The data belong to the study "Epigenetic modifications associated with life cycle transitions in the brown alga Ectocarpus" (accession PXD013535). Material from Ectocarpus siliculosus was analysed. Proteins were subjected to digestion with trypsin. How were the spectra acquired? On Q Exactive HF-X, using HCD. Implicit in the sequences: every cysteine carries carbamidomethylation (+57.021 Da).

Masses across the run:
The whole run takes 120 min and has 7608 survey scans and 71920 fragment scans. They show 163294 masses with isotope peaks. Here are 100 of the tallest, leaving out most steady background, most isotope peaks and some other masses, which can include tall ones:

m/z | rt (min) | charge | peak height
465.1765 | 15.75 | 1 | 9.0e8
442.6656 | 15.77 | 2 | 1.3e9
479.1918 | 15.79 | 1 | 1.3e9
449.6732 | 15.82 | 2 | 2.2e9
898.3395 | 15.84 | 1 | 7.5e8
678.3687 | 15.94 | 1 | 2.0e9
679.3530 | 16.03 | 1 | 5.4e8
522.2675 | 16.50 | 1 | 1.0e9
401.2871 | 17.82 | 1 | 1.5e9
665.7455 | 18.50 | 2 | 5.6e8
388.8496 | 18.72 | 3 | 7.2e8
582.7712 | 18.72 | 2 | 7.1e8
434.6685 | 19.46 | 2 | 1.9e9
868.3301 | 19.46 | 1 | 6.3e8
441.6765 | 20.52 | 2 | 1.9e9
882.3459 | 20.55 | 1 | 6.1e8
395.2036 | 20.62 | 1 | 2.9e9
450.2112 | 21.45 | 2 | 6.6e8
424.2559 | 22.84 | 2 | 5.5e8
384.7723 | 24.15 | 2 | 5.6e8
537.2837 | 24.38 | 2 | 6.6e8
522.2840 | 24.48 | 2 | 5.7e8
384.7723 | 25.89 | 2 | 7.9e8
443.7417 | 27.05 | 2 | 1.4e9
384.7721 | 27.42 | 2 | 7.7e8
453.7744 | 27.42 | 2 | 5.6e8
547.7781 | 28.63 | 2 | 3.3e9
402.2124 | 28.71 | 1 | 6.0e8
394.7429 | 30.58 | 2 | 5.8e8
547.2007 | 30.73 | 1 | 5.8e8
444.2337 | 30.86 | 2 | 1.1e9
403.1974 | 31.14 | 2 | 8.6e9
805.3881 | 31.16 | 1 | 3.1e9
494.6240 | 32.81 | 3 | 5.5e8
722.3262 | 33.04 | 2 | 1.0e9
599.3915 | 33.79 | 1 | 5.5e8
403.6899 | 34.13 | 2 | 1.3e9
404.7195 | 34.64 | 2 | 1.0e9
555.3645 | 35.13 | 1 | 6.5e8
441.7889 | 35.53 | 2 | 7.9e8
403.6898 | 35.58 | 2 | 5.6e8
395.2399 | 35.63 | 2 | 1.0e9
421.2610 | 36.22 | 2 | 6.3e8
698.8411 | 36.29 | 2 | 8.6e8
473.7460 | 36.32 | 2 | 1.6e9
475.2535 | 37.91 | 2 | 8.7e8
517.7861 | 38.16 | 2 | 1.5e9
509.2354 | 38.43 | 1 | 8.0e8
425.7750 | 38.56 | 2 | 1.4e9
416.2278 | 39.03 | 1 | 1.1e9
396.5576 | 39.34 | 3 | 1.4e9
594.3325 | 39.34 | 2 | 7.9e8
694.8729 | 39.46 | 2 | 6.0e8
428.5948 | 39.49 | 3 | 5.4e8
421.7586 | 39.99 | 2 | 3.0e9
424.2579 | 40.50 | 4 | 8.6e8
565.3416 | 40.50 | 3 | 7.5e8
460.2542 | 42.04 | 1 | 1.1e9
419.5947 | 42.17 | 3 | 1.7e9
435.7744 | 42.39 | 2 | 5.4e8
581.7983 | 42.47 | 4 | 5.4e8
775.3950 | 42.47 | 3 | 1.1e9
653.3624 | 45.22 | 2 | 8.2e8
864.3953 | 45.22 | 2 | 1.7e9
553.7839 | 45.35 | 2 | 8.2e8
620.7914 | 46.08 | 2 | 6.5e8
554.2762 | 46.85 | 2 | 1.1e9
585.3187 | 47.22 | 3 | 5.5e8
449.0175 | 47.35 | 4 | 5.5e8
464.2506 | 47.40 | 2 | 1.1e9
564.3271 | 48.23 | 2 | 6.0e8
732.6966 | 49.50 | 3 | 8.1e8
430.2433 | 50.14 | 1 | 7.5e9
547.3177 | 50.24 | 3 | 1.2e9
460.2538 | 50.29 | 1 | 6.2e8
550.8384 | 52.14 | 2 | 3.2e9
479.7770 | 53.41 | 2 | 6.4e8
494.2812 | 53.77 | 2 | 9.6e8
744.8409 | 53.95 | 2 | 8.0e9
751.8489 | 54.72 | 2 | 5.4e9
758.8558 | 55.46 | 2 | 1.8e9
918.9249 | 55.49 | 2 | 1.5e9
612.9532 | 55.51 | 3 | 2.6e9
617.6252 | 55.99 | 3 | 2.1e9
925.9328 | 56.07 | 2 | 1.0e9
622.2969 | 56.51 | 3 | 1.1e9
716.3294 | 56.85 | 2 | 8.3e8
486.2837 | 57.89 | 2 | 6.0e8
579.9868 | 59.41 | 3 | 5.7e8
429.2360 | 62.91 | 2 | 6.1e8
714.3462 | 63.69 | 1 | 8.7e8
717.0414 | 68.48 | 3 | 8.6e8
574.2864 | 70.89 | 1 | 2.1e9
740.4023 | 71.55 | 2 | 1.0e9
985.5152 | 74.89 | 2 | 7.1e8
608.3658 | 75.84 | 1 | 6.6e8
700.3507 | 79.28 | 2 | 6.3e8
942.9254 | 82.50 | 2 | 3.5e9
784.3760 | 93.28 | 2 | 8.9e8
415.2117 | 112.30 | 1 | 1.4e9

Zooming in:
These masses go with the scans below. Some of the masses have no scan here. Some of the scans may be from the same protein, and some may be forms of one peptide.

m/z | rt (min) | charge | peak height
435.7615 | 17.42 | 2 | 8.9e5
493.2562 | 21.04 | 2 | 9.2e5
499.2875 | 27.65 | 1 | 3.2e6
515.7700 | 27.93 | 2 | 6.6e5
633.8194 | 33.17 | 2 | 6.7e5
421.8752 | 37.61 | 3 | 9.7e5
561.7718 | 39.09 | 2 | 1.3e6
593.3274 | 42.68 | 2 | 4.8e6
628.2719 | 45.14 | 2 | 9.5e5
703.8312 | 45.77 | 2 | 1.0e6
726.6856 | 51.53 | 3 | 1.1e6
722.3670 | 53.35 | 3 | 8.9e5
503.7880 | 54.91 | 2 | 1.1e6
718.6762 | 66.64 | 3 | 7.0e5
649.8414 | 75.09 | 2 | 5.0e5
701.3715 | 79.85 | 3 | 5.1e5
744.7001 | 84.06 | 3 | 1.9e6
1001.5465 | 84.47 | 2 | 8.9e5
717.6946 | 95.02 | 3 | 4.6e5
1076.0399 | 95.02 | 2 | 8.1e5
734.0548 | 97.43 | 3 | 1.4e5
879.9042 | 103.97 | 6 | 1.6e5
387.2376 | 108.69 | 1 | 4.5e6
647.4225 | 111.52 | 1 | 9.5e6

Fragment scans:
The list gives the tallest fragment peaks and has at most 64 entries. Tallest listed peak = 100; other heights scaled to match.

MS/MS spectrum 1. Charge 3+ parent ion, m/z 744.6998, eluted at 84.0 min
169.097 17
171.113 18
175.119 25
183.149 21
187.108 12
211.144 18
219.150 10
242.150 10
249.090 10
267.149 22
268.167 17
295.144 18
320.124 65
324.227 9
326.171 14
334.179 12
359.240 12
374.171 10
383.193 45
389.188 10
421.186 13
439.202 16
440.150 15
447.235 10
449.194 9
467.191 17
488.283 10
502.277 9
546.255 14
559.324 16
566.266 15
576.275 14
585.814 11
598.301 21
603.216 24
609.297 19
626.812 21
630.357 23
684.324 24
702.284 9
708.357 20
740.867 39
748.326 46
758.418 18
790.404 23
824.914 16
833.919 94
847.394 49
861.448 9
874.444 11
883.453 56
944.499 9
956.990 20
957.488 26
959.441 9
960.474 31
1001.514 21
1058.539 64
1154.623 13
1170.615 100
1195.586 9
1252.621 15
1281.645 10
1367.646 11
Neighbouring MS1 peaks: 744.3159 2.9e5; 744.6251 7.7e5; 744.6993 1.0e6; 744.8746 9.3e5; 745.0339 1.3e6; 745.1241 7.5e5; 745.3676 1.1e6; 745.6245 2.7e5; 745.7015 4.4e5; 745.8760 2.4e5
Peak labels: 833.92 [y_16++], 320.12 [b_3], 1058.54 [y_10], 883.45 [y_17++], 740.87 [y_14++], 957.49 [y_18++ isotope], 175.12 [y_1], 684.32 [y_13++], 790.40 [y_15++], 630.36 [y_6], 267.15 [int FF-CO], 598.30 [y_11++], 626.81 [y_12++], 1001.51 [y_9], 956.99 [y_18++], 295.14 [int FF], 758.42 [y_7], 467.19 [b_4], 169.10 [int VS-H2O], 824.91 [y_16-H2O++], 559.32 [y_5], 1252.62 [y_12], 566.27 [b_5], 359.24 [y_3], 187.11 [int VS], 1367.65 [y_13], 874.44 [y_17-H2O++], 488.28 [y_4], 1195.59 [y_11], 944.50 [y_8]
Likeliest peptide: GDFFVSVLDGHGGWQAAELAR
Certainty: 99%
Protein: PPM-type phosphatase domain-containing protein (Esi_0136_0048, D7FJS4)

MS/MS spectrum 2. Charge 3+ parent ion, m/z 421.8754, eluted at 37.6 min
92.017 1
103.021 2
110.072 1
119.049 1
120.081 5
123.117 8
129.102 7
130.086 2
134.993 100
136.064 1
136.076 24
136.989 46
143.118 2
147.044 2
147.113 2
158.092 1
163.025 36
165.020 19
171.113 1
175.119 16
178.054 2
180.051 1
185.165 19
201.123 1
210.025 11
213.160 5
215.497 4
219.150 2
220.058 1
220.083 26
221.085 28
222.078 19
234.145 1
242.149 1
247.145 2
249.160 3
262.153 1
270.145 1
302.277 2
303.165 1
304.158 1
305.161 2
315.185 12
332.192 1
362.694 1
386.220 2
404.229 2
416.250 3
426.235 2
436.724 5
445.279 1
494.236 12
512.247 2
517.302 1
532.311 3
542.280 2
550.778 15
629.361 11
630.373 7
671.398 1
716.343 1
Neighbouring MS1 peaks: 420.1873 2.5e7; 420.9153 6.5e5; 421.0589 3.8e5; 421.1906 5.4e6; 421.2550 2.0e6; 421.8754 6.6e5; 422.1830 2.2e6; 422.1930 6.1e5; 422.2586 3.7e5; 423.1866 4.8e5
Peak labels: 136.08 [Y immonium], 175.12 [y_1], 550.78 [y_9++], 494.24 [y_8++], 120.08 [F immonium], 436.72 [y_7++], 249.16 [a_2], 512.25 [y_4], 262.15 [y_2], 716.34 [y_6], 158.09 [y_1-NH3]
Likeliest peptide: YLDRGFSYSR
Certainty: 99%
Protein: plant cystathionine gamma-synthase (CGL, D8LJS6)

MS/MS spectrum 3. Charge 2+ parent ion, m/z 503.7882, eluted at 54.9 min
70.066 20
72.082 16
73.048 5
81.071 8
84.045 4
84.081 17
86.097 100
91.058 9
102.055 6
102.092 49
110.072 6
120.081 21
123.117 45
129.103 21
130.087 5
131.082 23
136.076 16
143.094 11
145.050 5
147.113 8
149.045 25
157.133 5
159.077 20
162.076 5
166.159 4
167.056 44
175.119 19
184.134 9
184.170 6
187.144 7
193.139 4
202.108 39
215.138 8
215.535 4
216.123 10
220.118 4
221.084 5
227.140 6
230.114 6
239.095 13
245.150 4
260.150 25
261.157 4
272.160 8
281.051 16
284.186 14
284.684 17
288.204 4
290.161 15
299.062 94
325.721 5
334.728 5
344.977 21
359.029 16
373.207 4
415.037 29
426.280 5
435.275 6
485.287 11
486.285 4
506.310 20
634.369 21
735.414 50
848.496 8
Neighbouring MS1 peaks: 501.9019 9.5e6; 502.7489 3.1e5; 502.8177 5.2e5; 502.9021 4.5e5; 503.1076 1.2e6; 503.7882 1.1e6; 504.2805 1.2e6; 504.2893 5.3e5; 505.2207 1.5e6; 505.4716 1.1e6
Peak labels: 86.10 [L/I immonium], 735.41 [y_6], 131.08 [a_2], 634.37 [y_5], 120.08 [F immonium], 159.08 [b_2], 506.31 [y_4], 175.12 [y_1], 848.50 [y_7], 272.16 [b_3], 435.28 [y_3], 84.05 [Q-NH3 immonium], 288.20 [y_2], 373.21 [b_4]
Likeliest peptide: SAITQAFLR
Certainty: 99%
Protein: PPM-type phosphatase domain-containing protein (Esi_0136_0048, D7FJS4)

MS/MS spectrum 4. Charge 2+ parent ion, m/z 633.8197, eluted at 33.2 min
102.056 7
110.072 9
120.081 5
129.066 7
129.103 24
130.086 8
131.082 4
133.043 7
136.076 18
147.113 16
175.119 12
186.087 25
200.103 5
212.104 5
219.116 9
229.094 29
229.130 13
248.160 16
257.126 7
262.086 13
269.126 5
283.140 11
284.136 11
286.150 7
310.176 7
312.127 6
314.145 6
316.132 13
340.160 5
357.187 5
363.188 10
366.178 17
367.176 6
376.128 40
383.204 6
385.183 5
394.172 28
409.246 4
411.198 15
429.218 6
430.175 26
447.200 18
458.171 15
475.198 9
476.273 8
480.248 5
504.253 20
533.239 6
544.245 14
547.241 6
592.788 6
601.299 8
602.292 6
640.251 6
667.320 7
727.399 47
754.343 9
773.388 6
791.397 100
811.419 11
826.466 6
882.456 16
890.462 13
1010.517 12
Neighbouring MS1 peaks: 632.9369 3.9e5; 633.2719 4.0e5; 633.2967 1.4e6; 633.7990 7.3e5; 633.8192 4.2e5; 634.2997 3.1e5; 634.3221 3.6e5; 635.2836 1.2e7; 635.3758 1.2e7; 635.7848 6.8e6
Peak labels: 186.09 [b_3], 129.10 [y_1-H2O], 136.08 [Y immonium], 147.11 [y_1], 882.46 [y_8], 229.13 [a_4], 1010.52 [y_10], 811.42 [y_7], 130.09 [y_1-NH3], 129.07 [b_2], 257.13 [b_4], 310.18 [y_2], 286.15 [a_5], 367.18 [b_6-H2O], 314.15 [b_5], 357.19 [a_6], 385.18 [b_6], 409.25 [y_3]
Likeliest peptide: AGGAGAASTDVVYK
Certainty: 99%
Protein: phenylalanine--tRNA ligase (Esi_0024_0158, D8LJA1)
Further peaks fit a co-eluting peptide: GGNM[Oxidation]VPAM[Oxidation]IDTK (2+, m/z 633.30): 229.09 [b_3], 248.16 [y_2], 363.19 [y_3], 376.13 [b_4], 475.20 [b_5], 476.27 [y_4], 791.40 [y_7], 890.46 [y_8]

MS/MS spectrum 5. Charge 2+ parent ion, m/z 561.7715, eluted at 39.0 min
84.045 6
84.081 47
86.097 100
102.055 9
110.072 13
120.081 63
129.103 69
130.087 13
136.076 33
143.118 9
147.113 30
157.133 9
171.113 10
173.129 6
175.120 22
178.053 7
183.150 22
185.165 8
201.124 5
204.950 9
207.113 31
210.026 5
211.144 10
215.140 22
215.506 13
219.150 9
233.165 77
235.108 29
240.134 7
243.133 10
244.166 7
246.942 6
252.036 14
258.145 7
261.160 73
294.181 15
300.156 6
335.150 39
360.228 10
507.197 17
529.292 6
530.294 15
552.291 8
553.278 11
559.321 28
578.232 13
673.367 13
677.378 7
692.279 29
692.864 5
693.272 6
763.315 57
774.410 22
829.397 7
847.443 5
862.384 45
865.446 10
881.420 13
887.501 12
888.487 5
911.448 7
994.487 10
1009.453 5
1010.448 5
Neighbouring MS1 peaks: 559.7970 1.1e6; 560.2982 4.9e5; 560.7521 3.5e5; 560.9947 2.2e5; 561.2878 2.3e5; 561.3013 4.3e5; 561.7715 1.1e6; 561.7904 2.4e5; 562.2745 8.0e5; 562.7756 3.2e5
Peak labels: 86.10 [L/I immonium], 233.17 [a_2], 261.16 [b_2], 120.08 [F immonium], 763.32 [y_7], 862.38 [y_8], 335.15 [y_2], 692.28 [y_6], 175.12 [y_1], 507.20 [y_4], 673.37 [b_7], 578.23 [y_5], 360.23 [b_3], 171.11 [int VA], 143.12 [int VA-CO], 1010.45 [y_9 isotope], 1009.45 [y_9]
Likeliest peptide: LFVANAGDCR
Certainty: 99%
Protein: PPM-type phosphatase domain-containing protein (Esi_0136_0048, D7FJS4)

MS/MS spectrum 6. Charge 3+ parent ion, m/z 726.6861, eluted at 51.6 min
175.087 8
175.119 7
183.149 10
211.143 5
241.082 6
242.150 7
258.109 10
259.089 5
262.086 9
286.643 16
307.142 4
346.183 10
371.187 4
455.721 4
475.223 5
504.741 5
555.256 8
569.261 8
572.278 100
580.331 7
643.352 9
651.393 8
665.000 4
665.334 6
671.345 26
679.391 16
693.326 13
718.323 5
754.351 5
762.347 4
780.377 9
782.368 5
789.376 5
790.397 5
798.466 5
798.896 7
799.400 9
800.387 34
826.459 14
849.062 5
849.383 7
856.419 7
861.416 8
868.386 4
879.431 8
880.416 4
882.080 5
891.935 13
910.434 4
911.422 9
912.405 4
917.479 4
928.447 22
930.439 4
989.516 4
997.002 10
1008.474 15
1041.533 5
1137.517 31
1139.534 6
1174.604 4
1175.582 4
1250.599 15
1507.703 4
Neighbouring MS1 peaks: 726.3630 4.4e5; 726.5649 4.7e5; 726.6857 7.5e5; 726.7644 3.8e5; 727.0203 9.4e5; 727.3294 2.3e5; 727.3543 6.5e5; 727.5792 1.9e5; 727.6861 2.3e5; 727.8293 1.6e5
Peak labels: 572.28 [y_5], 800.39 [y_7], 1137.52 [b_11], 671.35 [y_6], 928.45 [y_8], 286.64 [y_5++], 1008.47 [b_10], 1250.60 [b_12], 693.33 [b_7], 258.11 [int QE], 346.18 [y_3], 911.42 [y_8-NH3], 861.42 [b_9-H2O], 569.26 [b_11++], 879.43 [b_9], 555.26 [y_5-NH3], 175.12 [y_1], 242.15 [int LQ], 665.33 [a_7], 754.35 [b_14++], 504.74 [b_10++], 475.22 [y_4], 1041.53 [y_9], 1507.70 [b_14], 762.35 [b_8-H2O], 455.72 [y_8-H2O++], 910.43 [y_8-H2O]
Likeliest peptide: AAENHGISVEELQEVPEGNR
Certainty: 99%
Protein: PPM-type phosphatase domain-containing protein (Esi_0136_0048, D7FJS4)

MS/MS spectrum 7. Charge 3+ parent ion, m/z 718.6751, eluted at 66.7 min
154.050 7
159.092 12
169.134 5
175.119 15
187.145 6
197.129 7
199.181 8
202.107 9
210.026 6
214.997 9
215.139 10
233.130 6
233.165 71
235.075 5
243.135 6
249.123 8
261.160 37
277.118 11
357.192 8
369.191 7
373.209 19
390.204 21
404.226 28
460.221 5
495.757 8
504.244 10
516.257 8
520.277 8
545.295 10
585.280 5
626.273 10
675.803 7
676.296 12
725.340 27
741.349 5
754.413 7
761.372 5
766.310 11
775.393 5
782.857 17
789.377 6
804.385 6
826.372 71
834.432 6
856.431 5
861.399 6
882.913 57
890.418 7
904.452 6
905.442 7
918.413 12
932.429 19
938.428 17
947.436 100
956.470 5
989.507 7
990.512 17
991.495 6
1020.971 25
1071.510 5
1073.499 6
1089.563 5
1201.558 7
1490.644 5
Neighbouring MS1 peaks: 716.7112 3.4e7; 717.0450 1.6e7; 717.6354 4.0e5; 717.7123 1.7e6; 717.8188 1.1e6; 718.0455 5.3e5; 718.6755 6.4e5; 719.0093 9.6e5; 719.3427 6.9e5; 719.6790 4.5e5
Peak labels: 947.44 [y_17++], 233.17 [a_2], 826.37 [y_15++], 882.91 [y_16++], 261.16 [b_2], 404.23 [y_4], 725.34 [y_13++], 1020.97 [y_18++], 390.20 [b_3], 782.86 [y_14++], 938.43 [y_17-H2O++], 175.12 [y_1], 277.12 [int FE], 766.31 [y_7], 215.14 [int EI-CO], 626.27 [y_11++], 249.12 [int FE-CO], 675.80 [y_12++], 243.14 [int EI]
Likeliest peptide: LFEISDVVVRDDSCDTGAR
Certainty: 99%
Protein: phenylalanine--tRNA ligase (Esi_0024_0158, D8LJA1)

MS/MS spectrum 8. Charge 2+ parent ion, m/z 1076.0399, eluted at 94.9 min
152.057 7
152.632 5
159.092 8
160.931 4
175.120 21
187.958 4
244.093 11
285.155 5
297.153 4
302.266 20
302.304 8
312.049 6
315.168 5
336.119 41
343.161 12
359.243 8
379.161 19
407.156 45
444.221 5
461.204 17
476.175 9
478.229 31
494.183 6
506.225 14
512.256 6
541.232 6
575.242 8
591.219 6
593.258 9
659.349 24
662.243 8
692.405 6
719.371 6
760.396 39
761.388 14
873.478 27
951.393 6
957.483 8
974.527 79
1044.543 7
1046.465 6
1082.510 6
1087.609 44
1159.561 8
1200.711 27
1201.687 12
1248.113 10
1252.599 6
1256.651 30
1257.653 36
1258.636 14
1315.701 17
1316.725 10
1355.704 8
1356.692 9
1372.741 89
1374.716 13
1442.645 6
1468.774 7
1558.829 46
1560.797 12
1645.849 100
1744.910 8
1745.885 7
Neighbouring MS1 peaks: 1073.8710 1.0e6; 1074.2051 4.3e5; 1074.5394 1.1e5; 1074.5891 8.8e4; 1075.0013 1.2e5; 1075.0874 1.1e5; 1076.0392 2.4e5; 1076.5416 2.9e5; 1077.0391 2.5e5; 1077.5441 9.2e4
Peak labels: 1645.85 [y_15], 1372.74 [y_13], 974.53 [y_9], 1558.83 [y_14], 407.16 [b_4], 1087.61 [y_10], 336.12 [b_3], 760.40 [y_7], 478.23 [a_5], 1200.71 [y_11], 873.48 [y_8], 659.35 [y_6], 175.12 [y_1], 379.16 [a_4], 506.23 [b_5], 343.16 [int GDAV], 244.09 [int NE], 593.26 [b_6], 359.24 [y_3], 575.24 [b_6-H2O], 1744.91 [y_16], 1355.70 [y_13-NH3], 159.09 [W immonium], 951.39 [b_9], 1046.47 [b_10-H2O]
Likeliest peptide: YGDAVSWGDLITLTGNEAIR
Certainty: 99%
Protein: Plant heme peroxidase family profile domain-containing protein (CAT, D7G523)

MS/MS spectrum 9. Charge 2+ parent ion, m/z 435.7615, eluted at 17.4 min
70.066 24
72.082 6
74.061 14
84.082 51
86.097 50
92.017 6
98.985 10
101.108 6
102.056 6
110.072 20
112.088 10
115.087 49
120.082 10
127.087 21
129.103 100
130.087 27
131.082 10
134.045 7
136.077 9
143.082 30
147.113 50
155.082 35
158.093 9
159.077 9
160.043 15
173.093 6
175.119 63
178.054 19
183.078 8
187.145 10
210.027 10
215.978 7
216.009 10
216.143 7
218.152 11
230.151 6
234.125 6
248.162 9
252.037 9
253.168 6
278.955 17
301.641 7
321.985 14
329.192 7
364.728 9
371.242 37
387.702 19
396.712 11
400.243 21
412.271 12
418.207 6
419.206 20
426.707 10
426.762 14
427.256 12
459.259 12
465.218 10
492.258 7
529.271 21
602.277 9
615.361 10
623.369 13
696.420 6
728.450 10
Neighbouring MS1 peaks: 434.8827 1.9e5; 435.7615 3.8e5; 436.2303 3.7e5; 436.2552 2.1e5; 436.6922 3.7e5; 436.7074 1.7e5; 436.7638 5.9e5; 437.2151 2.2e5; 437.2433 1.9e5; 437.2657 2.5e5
Peak labels: 129.10 [y_1-H2O], 84.08 [K-NH3 immonium], 147.11 [y_1], 86.10 [L/I immonium], 115.09 [a_2], 143.08 [b_2], 130.09 [y_1-NH3], 70.07 [P immonium], 400.24 [y_7++], 74.06 [T immonium], 426.76 [precursor-H2O++], 623.37 [b_6], 427.26 [precursor-NH3++], 412.27 [b_4], 459.26 [y_4], 112.09 [R-NH3 immonium], 728.45 [y_6], 615.36 [y_5], 248.16 [y_2], 364.73 [y_6++], 230.15 [y_2-H2O], 101.11 [K immonium]
Likeliest peptide: AAIRPNTK
Certainty: 99%
Protein: plant cystathionine gamma-synthase (CGL, D8LJS6)

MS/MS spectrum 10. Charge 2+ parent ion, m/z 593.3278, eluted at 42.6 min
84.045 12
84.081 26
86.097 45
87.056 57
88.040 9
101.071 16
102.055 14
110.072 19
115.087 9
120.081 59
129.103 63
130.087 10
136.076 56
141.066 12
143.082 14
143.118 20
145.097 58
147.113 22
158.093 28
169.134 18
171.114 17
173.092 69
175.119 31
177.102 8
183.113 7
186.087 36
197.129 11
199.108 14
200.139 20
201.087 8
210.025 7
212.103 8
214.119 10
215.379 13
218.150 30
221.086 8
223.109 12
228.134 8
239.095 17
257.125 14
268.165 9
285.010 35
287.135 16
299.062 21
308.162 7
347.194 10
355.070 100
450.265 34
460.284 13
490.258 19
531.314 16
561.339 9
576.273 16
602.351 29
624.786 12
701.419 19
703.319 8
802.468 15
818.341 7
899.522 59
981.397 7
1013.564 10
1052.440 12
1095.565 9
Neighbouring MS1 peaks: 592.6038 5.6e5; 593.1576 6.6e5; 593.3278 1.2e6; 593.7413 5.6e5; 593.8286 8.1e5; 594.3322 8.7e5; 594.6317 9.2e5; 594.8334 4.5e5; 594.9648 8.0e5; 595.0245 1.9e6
Peak labels: 173.09 [b_2], 129.10 [y_1-H2O], 899.52 [y_9], 145.10 [a_2], 87.06 [N immonium], 86.10 [L/I immonium], 450.27 [y_9++], 218.15 [y_2], 602.35 [y_6], 84.08 [K-NH3 immonium], 147.11 [y_1], 200.14 [y_2-H2O], 701.42 [y_7], 531.31 [y_5], 287.14 [b_3], 802.47 [y_8], 102.06 [E immonium], 84.05 [E-H2O immonium], 347.19 [y_3], 130.09 [y_1-NH3], 1013.56 [y_10]
Likeliest peptide: TANPTVAALEAK
Certainty: 99%
Protein: plant cystathionine gamma-synthase (CGL, D8LJS6)

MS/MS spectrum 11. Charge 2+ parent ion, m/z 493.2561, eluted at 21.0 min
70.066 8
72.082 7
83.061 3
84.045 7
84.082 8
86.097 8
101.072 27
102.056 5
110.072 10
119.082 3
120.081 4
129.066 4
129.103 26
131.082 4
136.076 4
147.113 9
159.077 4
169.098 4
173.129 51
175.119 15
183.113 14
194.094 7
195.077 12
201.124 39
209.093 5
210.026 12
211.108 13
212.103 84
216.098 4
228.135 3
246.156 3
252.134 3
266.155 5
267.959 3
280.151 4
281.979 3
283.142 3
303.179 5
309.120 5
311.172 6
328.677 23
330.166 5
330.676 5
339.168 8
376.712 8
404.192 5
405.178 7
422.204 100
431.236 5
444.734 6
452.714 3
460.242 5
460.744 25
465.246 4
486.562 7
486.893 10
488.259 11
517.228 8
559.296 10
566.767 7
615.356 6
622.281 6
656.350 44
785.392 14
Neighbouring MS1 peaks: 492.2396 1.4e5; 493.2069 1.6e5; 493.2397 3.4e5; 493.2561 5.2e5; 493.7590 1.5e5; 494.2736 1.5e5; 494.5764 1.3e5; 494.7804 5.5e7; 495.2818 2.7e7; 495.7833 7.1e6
Peak labels: 173.13 [a_2], 656.35 [y_8], 201.12 [b_2], 328.68 [y_8++], 175.12 [y_1], 785.39 [y_9], 183.11 [b_2-H2O], 488.26 [y_6], 559.30 [y_7], 70.07 [P immonium], 72.08 [V immonium], 84.05 [E-H2O immonium], 303.18 [y_3], 102.06 [E immonium], 431.24 [y_5], 330.17 [b_3], 280.15 [y_7++], 283.14 [int PAGG], 246.16 [y_2]
Likeliest peptide: TVEPAGGAGAR
Certainty: 99%
Protein: phenylalanine--tRNA ligase (Esi_0024_0158, D8LJA1)

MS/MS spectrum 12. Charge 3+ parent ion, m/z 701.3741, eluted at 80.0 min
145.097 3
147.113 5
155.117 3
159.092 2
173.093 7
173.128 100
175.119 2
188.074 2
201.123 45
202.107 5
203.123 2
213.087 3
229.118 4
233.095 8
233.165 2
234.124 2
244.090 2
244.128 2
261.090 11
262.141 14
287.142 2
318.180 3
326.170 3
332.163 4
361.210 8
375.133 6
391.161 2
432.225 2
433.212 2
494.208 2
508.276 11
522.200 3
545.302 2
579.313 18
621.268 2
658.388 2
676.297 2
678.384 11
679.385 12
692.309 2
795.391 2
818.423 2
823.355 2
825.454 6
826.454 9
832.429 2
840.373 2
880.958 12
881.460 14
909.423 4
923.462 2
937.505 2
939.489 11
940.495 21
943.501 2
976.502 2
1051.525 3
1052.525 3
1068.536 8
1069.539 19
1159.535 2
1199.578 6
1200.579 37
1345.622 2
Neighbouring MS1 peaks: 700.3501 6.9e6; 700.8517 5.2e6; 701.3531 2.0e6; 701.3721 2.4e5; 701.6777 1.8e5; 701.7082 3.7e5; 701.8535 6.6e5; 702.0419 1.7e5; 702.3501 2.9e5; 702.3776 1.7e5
Peak labels: 201.12 [a_2], 881.46 [y_15++ isotope], 880.96 [y_15++], 229.12 [b_2], 818.42 [y_7], 937.51 [y_16++], 545.30 [y_5], 832.43 [y_14++], 943.50 [b_8], 658.39 [y_6], 175.12 [y_1]
Likeliest peptide: IDIPANRYDLLCIEGLAR
Certainty: 90%
Protein: phenylalanine--tRNA ligase (Esi_0024_0158, D8LJA1)
Further peaks fit a co-eluting peptide: TVMENFVAFVDK (2+, m/z 700.35): 147.11 [y_1], 262.14 [y_2], 332.16 [b_3], 361.21 [y_3], 508.28 [y_4], 579.31 [y_5], 678.38 [y_6], 825.45 [y_7], 939.49 [y_8], 1068.54 [y_9], 1199.58 [y_10]

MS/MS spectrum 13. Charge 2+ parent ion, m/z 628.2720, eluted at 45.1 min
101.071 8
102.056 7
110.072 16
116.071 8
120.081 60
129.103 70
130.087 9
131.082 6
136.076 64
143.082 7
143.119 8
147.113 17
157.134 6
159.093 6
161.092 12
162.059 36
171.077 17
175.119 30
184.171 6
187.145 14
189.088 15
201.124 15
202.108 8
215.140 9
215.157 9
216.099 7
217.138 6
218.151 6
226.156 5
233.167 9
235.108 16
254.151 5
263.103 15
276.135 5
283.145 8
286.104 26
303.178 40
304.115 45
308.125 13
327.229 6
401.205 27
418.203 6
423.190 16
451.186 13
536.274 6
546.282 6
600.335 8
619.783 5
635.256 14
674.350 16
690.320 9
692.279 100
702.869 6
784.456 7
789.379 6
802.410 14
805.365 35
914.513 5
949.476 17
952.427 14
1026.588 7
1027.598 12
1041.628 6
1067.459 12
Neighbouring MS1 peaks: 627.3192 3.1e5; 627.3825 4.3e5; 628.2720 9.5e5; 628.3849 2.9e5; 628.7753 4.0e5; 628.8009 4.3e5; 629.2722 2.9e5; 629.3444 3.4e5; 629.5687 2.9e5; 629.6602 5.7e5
Peak labels: 692.28 [y_7], 120.08 [F immonium], 304.12 [b_3], 303.18 [y_3], 805.37 [y_8], 175.12 [y_1], 286.10 [b_3-H2O], 171.08 [b_2-H2O], 423.19 [a_4], 235.11 [int DF-CO], 263.10 [int DF], 189.09 [b_2], 635.26 [y_6], 952.43 [y_9], 451.19 [b_4], 1067.46 [y_10], 161.09 [a_2], 418.20 [y_4]
Likeliest peptide: STDFLGGCN[Deamidated]GAR
Certainty: 99%
Protein: Plant heme peroxidase family profile domain-containing protein (CAT, D7G523)

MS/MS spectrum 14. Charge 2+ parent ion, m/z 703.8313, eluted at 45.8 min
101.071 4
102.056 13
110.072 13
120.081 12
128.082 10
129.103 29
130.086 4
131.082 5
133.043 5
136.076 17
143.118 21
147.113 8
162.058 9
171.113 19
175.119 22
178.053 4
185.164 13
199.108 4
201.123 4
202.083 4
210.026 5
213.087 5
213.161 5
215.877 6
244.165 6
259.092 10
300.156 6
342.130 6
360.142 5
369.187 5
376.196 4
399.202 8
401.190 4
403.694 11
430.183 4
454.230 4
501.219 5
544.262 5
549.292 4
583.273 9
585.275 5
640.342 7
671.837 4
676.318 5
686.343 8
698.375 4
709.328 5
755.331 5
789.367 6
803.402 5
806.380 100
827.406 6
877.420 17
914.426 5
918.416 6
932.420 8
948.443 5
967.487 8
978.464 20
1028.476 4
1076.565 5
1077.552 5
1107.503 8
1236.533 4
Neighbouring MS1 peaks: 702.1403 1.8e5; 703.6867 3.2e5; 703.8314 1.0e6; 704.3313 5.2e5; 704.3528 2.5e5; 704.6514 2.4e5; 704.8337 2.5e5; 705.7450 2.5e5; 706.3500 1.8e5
Peak labels: 806.38 [y_8], 175.12 [y_1], 143.12 [a_2], 978.46 [y_10], 171.11 [b_2], 877.42 [y_9], 102.06 [E immonium], 120.08 [F immonium], 403.69 [y_8++], 259.09 [int EE], 583.27 [b_6-H2O], 1107.50 [y_11], 300.16 [b_3], 342.13 [int EET-H2O], 709.33 [y_7], 360.14 [int EET], 376.20 [y_4], 202.08 [int GSG]
Likeliest peptide: GLEETAPGFEGSGR
Certainty: 99%
Protein: subtilisin (Esi_0226_0040, D7FS20)

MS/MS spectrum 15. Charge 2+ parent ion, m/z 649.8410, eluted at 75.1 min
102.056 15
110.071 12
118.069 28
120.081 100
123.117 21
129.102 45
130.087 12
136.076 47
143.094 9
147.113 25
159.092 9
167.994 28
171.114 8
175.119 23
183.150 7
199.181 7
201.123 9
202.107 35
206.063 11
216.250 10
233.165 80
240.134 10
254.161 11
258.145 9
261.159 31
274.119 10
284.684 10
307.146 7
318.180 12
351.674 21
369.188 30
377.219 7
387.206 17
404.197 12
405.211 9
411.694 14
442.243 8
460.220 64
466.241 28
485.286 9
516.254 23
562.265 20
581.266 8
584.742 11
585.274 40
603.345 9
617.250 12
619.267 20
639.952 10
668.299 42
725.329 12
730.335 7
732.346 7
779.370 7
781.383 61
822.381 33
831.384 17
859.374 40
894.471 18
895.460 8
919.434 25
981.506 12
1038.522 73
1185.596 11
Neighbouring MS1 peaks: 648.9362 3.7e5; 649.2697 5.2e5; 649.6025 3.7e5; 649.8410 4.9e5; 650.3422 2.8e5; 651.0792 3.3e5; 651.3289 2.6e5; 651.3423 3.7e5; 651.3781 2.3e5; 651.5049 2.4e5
Peak labels: 120.08 [F immonium], 233.17 [a_2], 1038.52 [y_10], 781.38 [y_7], 668.30 [y_6], 261.16 [b_2], 466.24 [y_4], 175.12 [y_1], 894.47 [y_8], 387.21 [b_4-H2O], 318.18 [b_3], 981.51 [y_9], 1185.60 [y_11], 240.13 [int GSI-H2O], 405.21 [b_4], 258.15 [int GSI], 581.27 [y_5], 377.22 [a_4]
Likeliest peptide: LFGSILSDGSFR
Certainty: 99%
Protein: Ribosomal protein L31 (rpl31, E6ZET8)

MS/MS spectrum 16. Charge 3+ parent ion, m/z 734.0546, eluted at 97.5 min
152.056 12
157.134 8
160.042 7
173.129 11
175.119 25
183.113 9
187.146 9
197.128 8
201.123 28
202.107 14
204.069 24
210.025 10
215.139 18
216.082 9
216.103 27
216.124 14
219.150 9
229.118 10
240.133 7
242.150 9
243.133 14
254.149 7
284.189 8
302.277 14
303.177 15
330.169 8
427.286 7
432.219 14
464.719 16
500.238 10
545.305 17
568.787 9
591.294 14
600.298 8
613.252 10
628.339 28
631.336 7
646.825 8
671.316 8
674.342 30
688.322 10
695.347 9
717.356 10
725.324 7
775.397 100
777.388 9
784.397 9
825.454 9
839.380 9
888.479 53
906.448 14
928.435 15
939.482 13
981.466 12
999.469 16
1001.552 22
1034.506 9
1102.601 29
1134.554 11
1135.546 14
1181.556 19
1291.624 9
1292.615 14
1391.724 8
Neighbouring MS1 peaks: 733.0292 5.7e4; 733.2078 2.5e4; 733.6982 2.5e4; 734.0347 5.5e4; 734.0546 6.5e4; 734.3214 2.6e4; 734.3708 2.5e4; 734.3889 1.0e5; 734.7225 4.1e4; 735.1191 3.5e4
Peak labels: 775.40 [y_6], 888.48 [y_7], 674.34 [y_5], 1102.60 [y_9], 628.34 [y_11-NH3++], 201.12 [int VT], 175.12 [y_1], 1001.55 [y_8], 1181.56 [b_13-H2O], 215.14 [a_2], 545.31 [y_4], 999.47 [b_11], 303.18 [y_2], 928.44 [b_10], 243.13 [b_2], 432.22 [y_3], 981.47 [b_11-H2O], 173.13 [int VT-CO], 500.24 [int ELEQ], 183.11 [int VT-H2O], 242.15 [int AAV], 839.38 [b_9-H2O], 330.17 [b_3]
Likeliest peptide: LESAQGEAAAAVTLITELEQR
Certainty: 99%
Protein: Uncharacterized protein (Esi_0027_0136, D7FUG1)

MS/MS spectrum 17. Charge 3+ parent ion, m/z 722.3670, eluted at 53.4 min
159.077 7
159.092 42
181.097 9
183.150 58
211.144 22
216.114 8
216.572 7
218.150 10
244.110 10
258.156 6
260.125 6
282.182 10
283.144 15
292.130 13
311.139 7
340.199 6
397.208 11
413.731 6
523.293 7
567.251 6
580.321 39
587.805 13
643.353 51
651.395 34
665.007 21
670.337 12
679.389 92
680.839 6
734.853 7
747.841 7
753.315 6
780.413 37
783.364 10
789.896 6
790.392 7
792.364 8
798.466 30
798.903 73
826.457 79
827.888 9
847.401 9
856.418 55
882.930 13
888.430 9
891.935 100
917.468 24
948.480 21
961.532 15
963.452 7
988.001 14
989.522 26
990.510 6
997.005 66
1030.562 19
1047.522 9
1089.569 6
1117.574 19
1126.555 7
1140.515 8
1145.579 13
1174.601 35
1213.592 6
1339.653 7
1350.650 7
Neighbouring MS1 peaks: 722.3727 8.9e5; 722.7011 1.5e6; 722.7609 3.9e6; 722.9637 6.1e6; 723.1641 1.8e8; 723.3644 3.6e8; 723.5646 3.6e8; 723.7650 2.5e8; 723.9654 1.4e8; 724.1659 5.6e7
Peak labels: no assignments
Likeliest peptide: unassigned
Seems to contain ions of: RTPPAGVFYQGWSATPIANGSLGHDIHHPRGDAK (5+, m/z 722.96): 218.15 [y_2], 258.16 [b_2], 580.32 [b_6], 643.35 [y_6], 679.39 [b_7], 780.41 [y_7], 826.46 [b_8], 917.47 [y_8], 989.52 [b_9], 1117.57 [b_10], 1145.58 [y_10], 1174.60 [b_11], 1339.65 [y_12]

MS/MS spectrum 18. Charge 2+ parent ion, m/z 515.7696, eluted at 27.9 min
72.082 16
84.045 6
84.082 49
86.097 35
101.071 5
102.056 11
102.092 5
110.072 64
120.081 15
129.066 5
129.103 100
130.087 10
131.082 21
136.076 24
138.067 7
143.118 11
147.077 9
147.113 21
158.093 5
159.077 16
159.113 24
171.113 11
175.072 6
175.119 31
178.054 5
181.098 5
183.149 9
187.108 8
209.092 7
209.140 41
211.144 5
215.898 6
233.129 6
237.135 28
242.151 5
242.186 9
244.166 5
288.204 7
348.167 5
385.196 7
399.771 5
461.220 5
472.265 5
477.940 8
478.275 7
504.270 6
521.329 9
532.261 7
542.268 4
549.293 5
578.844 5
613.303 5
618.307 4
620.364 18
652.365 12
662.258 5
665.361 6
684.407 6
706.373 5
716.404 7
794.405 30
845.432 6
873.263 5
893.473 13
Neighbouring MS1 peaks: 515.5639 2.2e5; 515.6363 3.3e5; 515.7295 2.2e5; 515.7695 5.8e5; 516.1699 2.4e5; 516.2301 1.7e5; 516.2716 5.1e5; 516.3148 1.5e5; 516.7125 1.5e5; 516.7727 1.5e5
Peak labels: 110.07 [H immonium], 209.14 [a_2], 175.12 [y_1], 794.41 [y_6], 237.14 [b_2], 136.08 [Y immonium], 72.08 [V immonium], 893.47 [y_7], 102.06 [E immonium], 665.36 [y_5], 84.05 [E-H2O immonium], 348.17 [b_3-H2O], 158.09 [y_1-NH3]
Likeliest peptide: HVEYEVVR
Certainty: 99%
Protein: phenylalanine--tRNA ligase (Esi_0024_0158, D8LJA1)

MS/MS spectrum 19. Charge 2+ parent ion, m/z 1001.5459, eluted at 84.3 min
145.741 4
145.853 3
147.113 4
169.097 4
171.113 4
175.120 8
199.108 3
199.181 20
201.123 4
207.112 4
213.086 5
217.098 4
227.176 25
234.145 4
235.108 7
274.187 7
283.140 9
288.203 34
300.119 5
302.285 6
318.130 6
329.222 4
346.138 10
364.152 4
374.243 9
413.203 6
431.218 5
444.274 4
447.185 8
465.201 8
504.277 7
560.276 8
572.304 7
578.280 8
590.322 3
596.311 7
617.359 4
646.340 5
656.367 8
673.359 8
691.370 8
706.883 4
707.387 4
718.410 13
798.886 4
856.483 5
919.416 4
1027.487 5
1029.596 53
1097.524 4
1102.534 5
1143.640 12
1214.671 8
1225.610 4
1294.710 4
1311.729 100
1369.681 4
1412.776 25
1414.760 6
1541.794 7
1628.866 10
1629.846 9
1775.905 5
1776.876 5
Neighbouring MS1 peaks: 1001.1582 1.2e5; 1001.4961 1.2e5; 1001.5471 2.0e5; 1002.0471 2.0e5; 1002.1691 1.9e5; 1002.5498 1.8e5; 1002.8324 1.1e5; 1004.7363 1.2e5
Peak labels: 1311.73 [y_12], 1029.60 [y_9], 288.20 [y_2], 227.18 [b_2], 1412.78 [y_13], 199.18 [a_2], 718.41 [y_6], 1143.64 [y_10], 346.14 [int FSE-H2O], 1628.87 [y_15], 283.14 [int PAN], 374.24 [b_3], 175.12 [y_1], 465.20 [int FSET], 1214.67 [y_11], 673.36 [b_6-H2O], 656.37 [y_12++], 691.37 [b_6], 572.30 [b_5-H2O], 235.11 [int FS], 1541.79 [y_14], 504.28 [y_4], 318.13 [int SET], 1775.91 [y_16], 300.12 [int SET-H2O], 617.36 [y_5], 364.15 [int FSE], 1294.71 [y_12-NH3], 217.10 [int FS-H2O], 171.11 [int TP-CO], 707.39 [y_13++ isotope], 169.10 [int PA], 207.11 [int FS-CO], 706.88 [y_13++], 590.32 [b_5], 199.11 [int TP]
Likeliest peptide: LIFSETPANPTLTLTDIR
Certainty: 99%
Protein: plant cystathionine gamma-synthase (CGL, D8LJS6)

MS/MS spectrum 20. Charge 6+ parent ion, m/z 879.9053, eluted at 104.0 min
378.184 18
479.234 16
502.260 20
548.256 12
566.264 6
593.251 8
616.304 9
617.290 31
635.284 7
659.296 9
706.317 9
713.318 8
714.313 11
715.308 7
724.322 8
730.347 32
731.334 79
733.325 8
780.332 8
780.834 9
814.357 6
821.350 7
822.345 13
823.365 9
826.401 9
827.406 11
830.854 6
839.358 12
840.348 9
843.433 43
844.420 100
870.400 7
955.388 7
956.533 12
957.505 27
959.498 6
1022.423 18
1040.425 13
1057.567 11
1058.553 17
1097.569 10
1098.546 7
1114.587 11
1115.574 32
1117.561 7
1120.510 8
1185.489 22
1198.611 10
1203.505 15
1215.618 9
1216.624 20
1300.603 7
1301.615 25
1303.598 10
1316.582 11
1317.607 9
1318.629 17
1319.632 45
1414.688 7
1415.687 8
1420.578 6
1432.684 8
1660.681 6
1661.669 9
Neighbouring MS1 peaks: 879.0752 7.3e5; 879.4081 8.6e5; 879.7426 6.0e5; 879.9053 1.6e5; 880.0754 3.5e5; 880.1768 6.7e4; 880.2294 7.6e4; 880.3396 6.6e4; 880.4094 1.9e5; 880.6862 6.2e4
Peak labels: no assignments
Likeliest peptide: unassigned

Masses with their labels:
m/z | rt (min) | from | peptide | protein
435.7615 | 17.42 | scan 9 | AAIRPNTK | CGL
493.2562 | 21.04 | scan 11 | TVEPAGGAGAR | phenylalanine--tRNA ligase (D8LJA1)
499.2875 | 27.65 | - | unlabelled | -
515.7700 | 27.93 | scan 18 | HVEYEVVR | phenylalanine--tRNA ligase (D8LJA1)
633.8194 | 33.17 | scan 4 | AGGAGAASTDVVYK | phenylalanine--tRNA ligase (D8LJA1)
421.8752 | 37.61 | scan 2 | YLDRGFSYSR | CGL
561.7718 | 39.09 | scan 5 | LFVANAGDCR | PPM-type phosphatase domain-containing protein (D7FJS4)
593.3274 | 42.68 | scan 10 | TANPTVAALEAK | CGL
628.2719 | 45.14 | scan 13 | STDFLGGCN[Deamidated]GAR | CAT
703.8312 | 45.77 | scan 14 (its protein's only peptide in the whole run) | GLEETAPGFEGSGR | subtilisin (D7FS20) (rests on one peptide)
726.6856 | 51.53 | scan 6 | AAENHGISVEELQEVPEGNR | PPM-type phosphatase domain-containing protein (D7FJS4)
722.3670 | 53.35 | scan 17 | unlabelled | -
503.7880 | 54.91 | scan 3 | SAITQAFLR | PPM-type phosphatase domain-containing protein (D7FJS4)
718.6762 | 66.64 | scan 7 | LFEISDVVVRDDSCDTGAR | phenylalanine--tRNA ligase (D8LJA1)
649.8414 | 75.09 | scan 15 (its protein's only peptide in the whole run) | LFGSILSDGSFR | rpl31 (rests on one peptide)
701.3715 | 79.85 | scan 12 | IDIPANRYDLLCIEGLAR | phenylalanine--tRNA ligase (D8LJA1)
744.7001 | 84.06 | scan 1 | GDFFVSVLDGHGGWQAAELAR | PPM-type phosphatase domain-containing protein (D7FJS4)
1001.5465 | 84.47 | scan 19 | LIFSETPANPTLTLTDIR | CGL
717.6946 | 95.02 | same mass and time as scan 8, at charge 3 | YGDAVSWGDLITLTGNEAIR | CAT
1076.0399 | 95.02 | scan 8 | YGDAVSWGDLITLTGNEAIR | CAT
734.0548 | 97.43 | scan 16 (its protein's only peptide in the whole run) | LESAQGEAAAAVTLITELEQR | Uncharacterized protein (D7FUG1) (rests on one peptide)
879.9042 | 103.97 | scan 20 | unlabelled | -
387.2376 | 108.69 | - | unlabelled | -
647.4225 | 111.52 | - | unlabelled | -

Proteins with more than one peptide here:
- Scans 1, 3, 5 and 6: 4 peptides of PPM-type phosphatase domain-containing protein (Esi_0136_0048, D7FJS4). These scans cover residues 132-152, 176-184, 221-230 and 401-420 of its 470 residues.
- Scans 2, 9, 10 and 19: 4 peptides of plant cystathionine gamma-synthase (CGL, D8LJS6). These scans cover residues 52-73 and 146-171 of its 400 residues.
- Scans 4, 7, 11, 12 and 18: 5 peptides of phenylalanine--tRNA ligase (Esi_0024_0158, D8LJA1). These scans cover residues 55-86, 102-112, 462-469 and 494-512 of its 638 residues.
- Scans 8 and 13: 2 peptides of Plant heme peroxidase family profile domain-containing protein (CAT, D7G523). These scans cover residues 147-166 and 475-486 of its 1113 residues.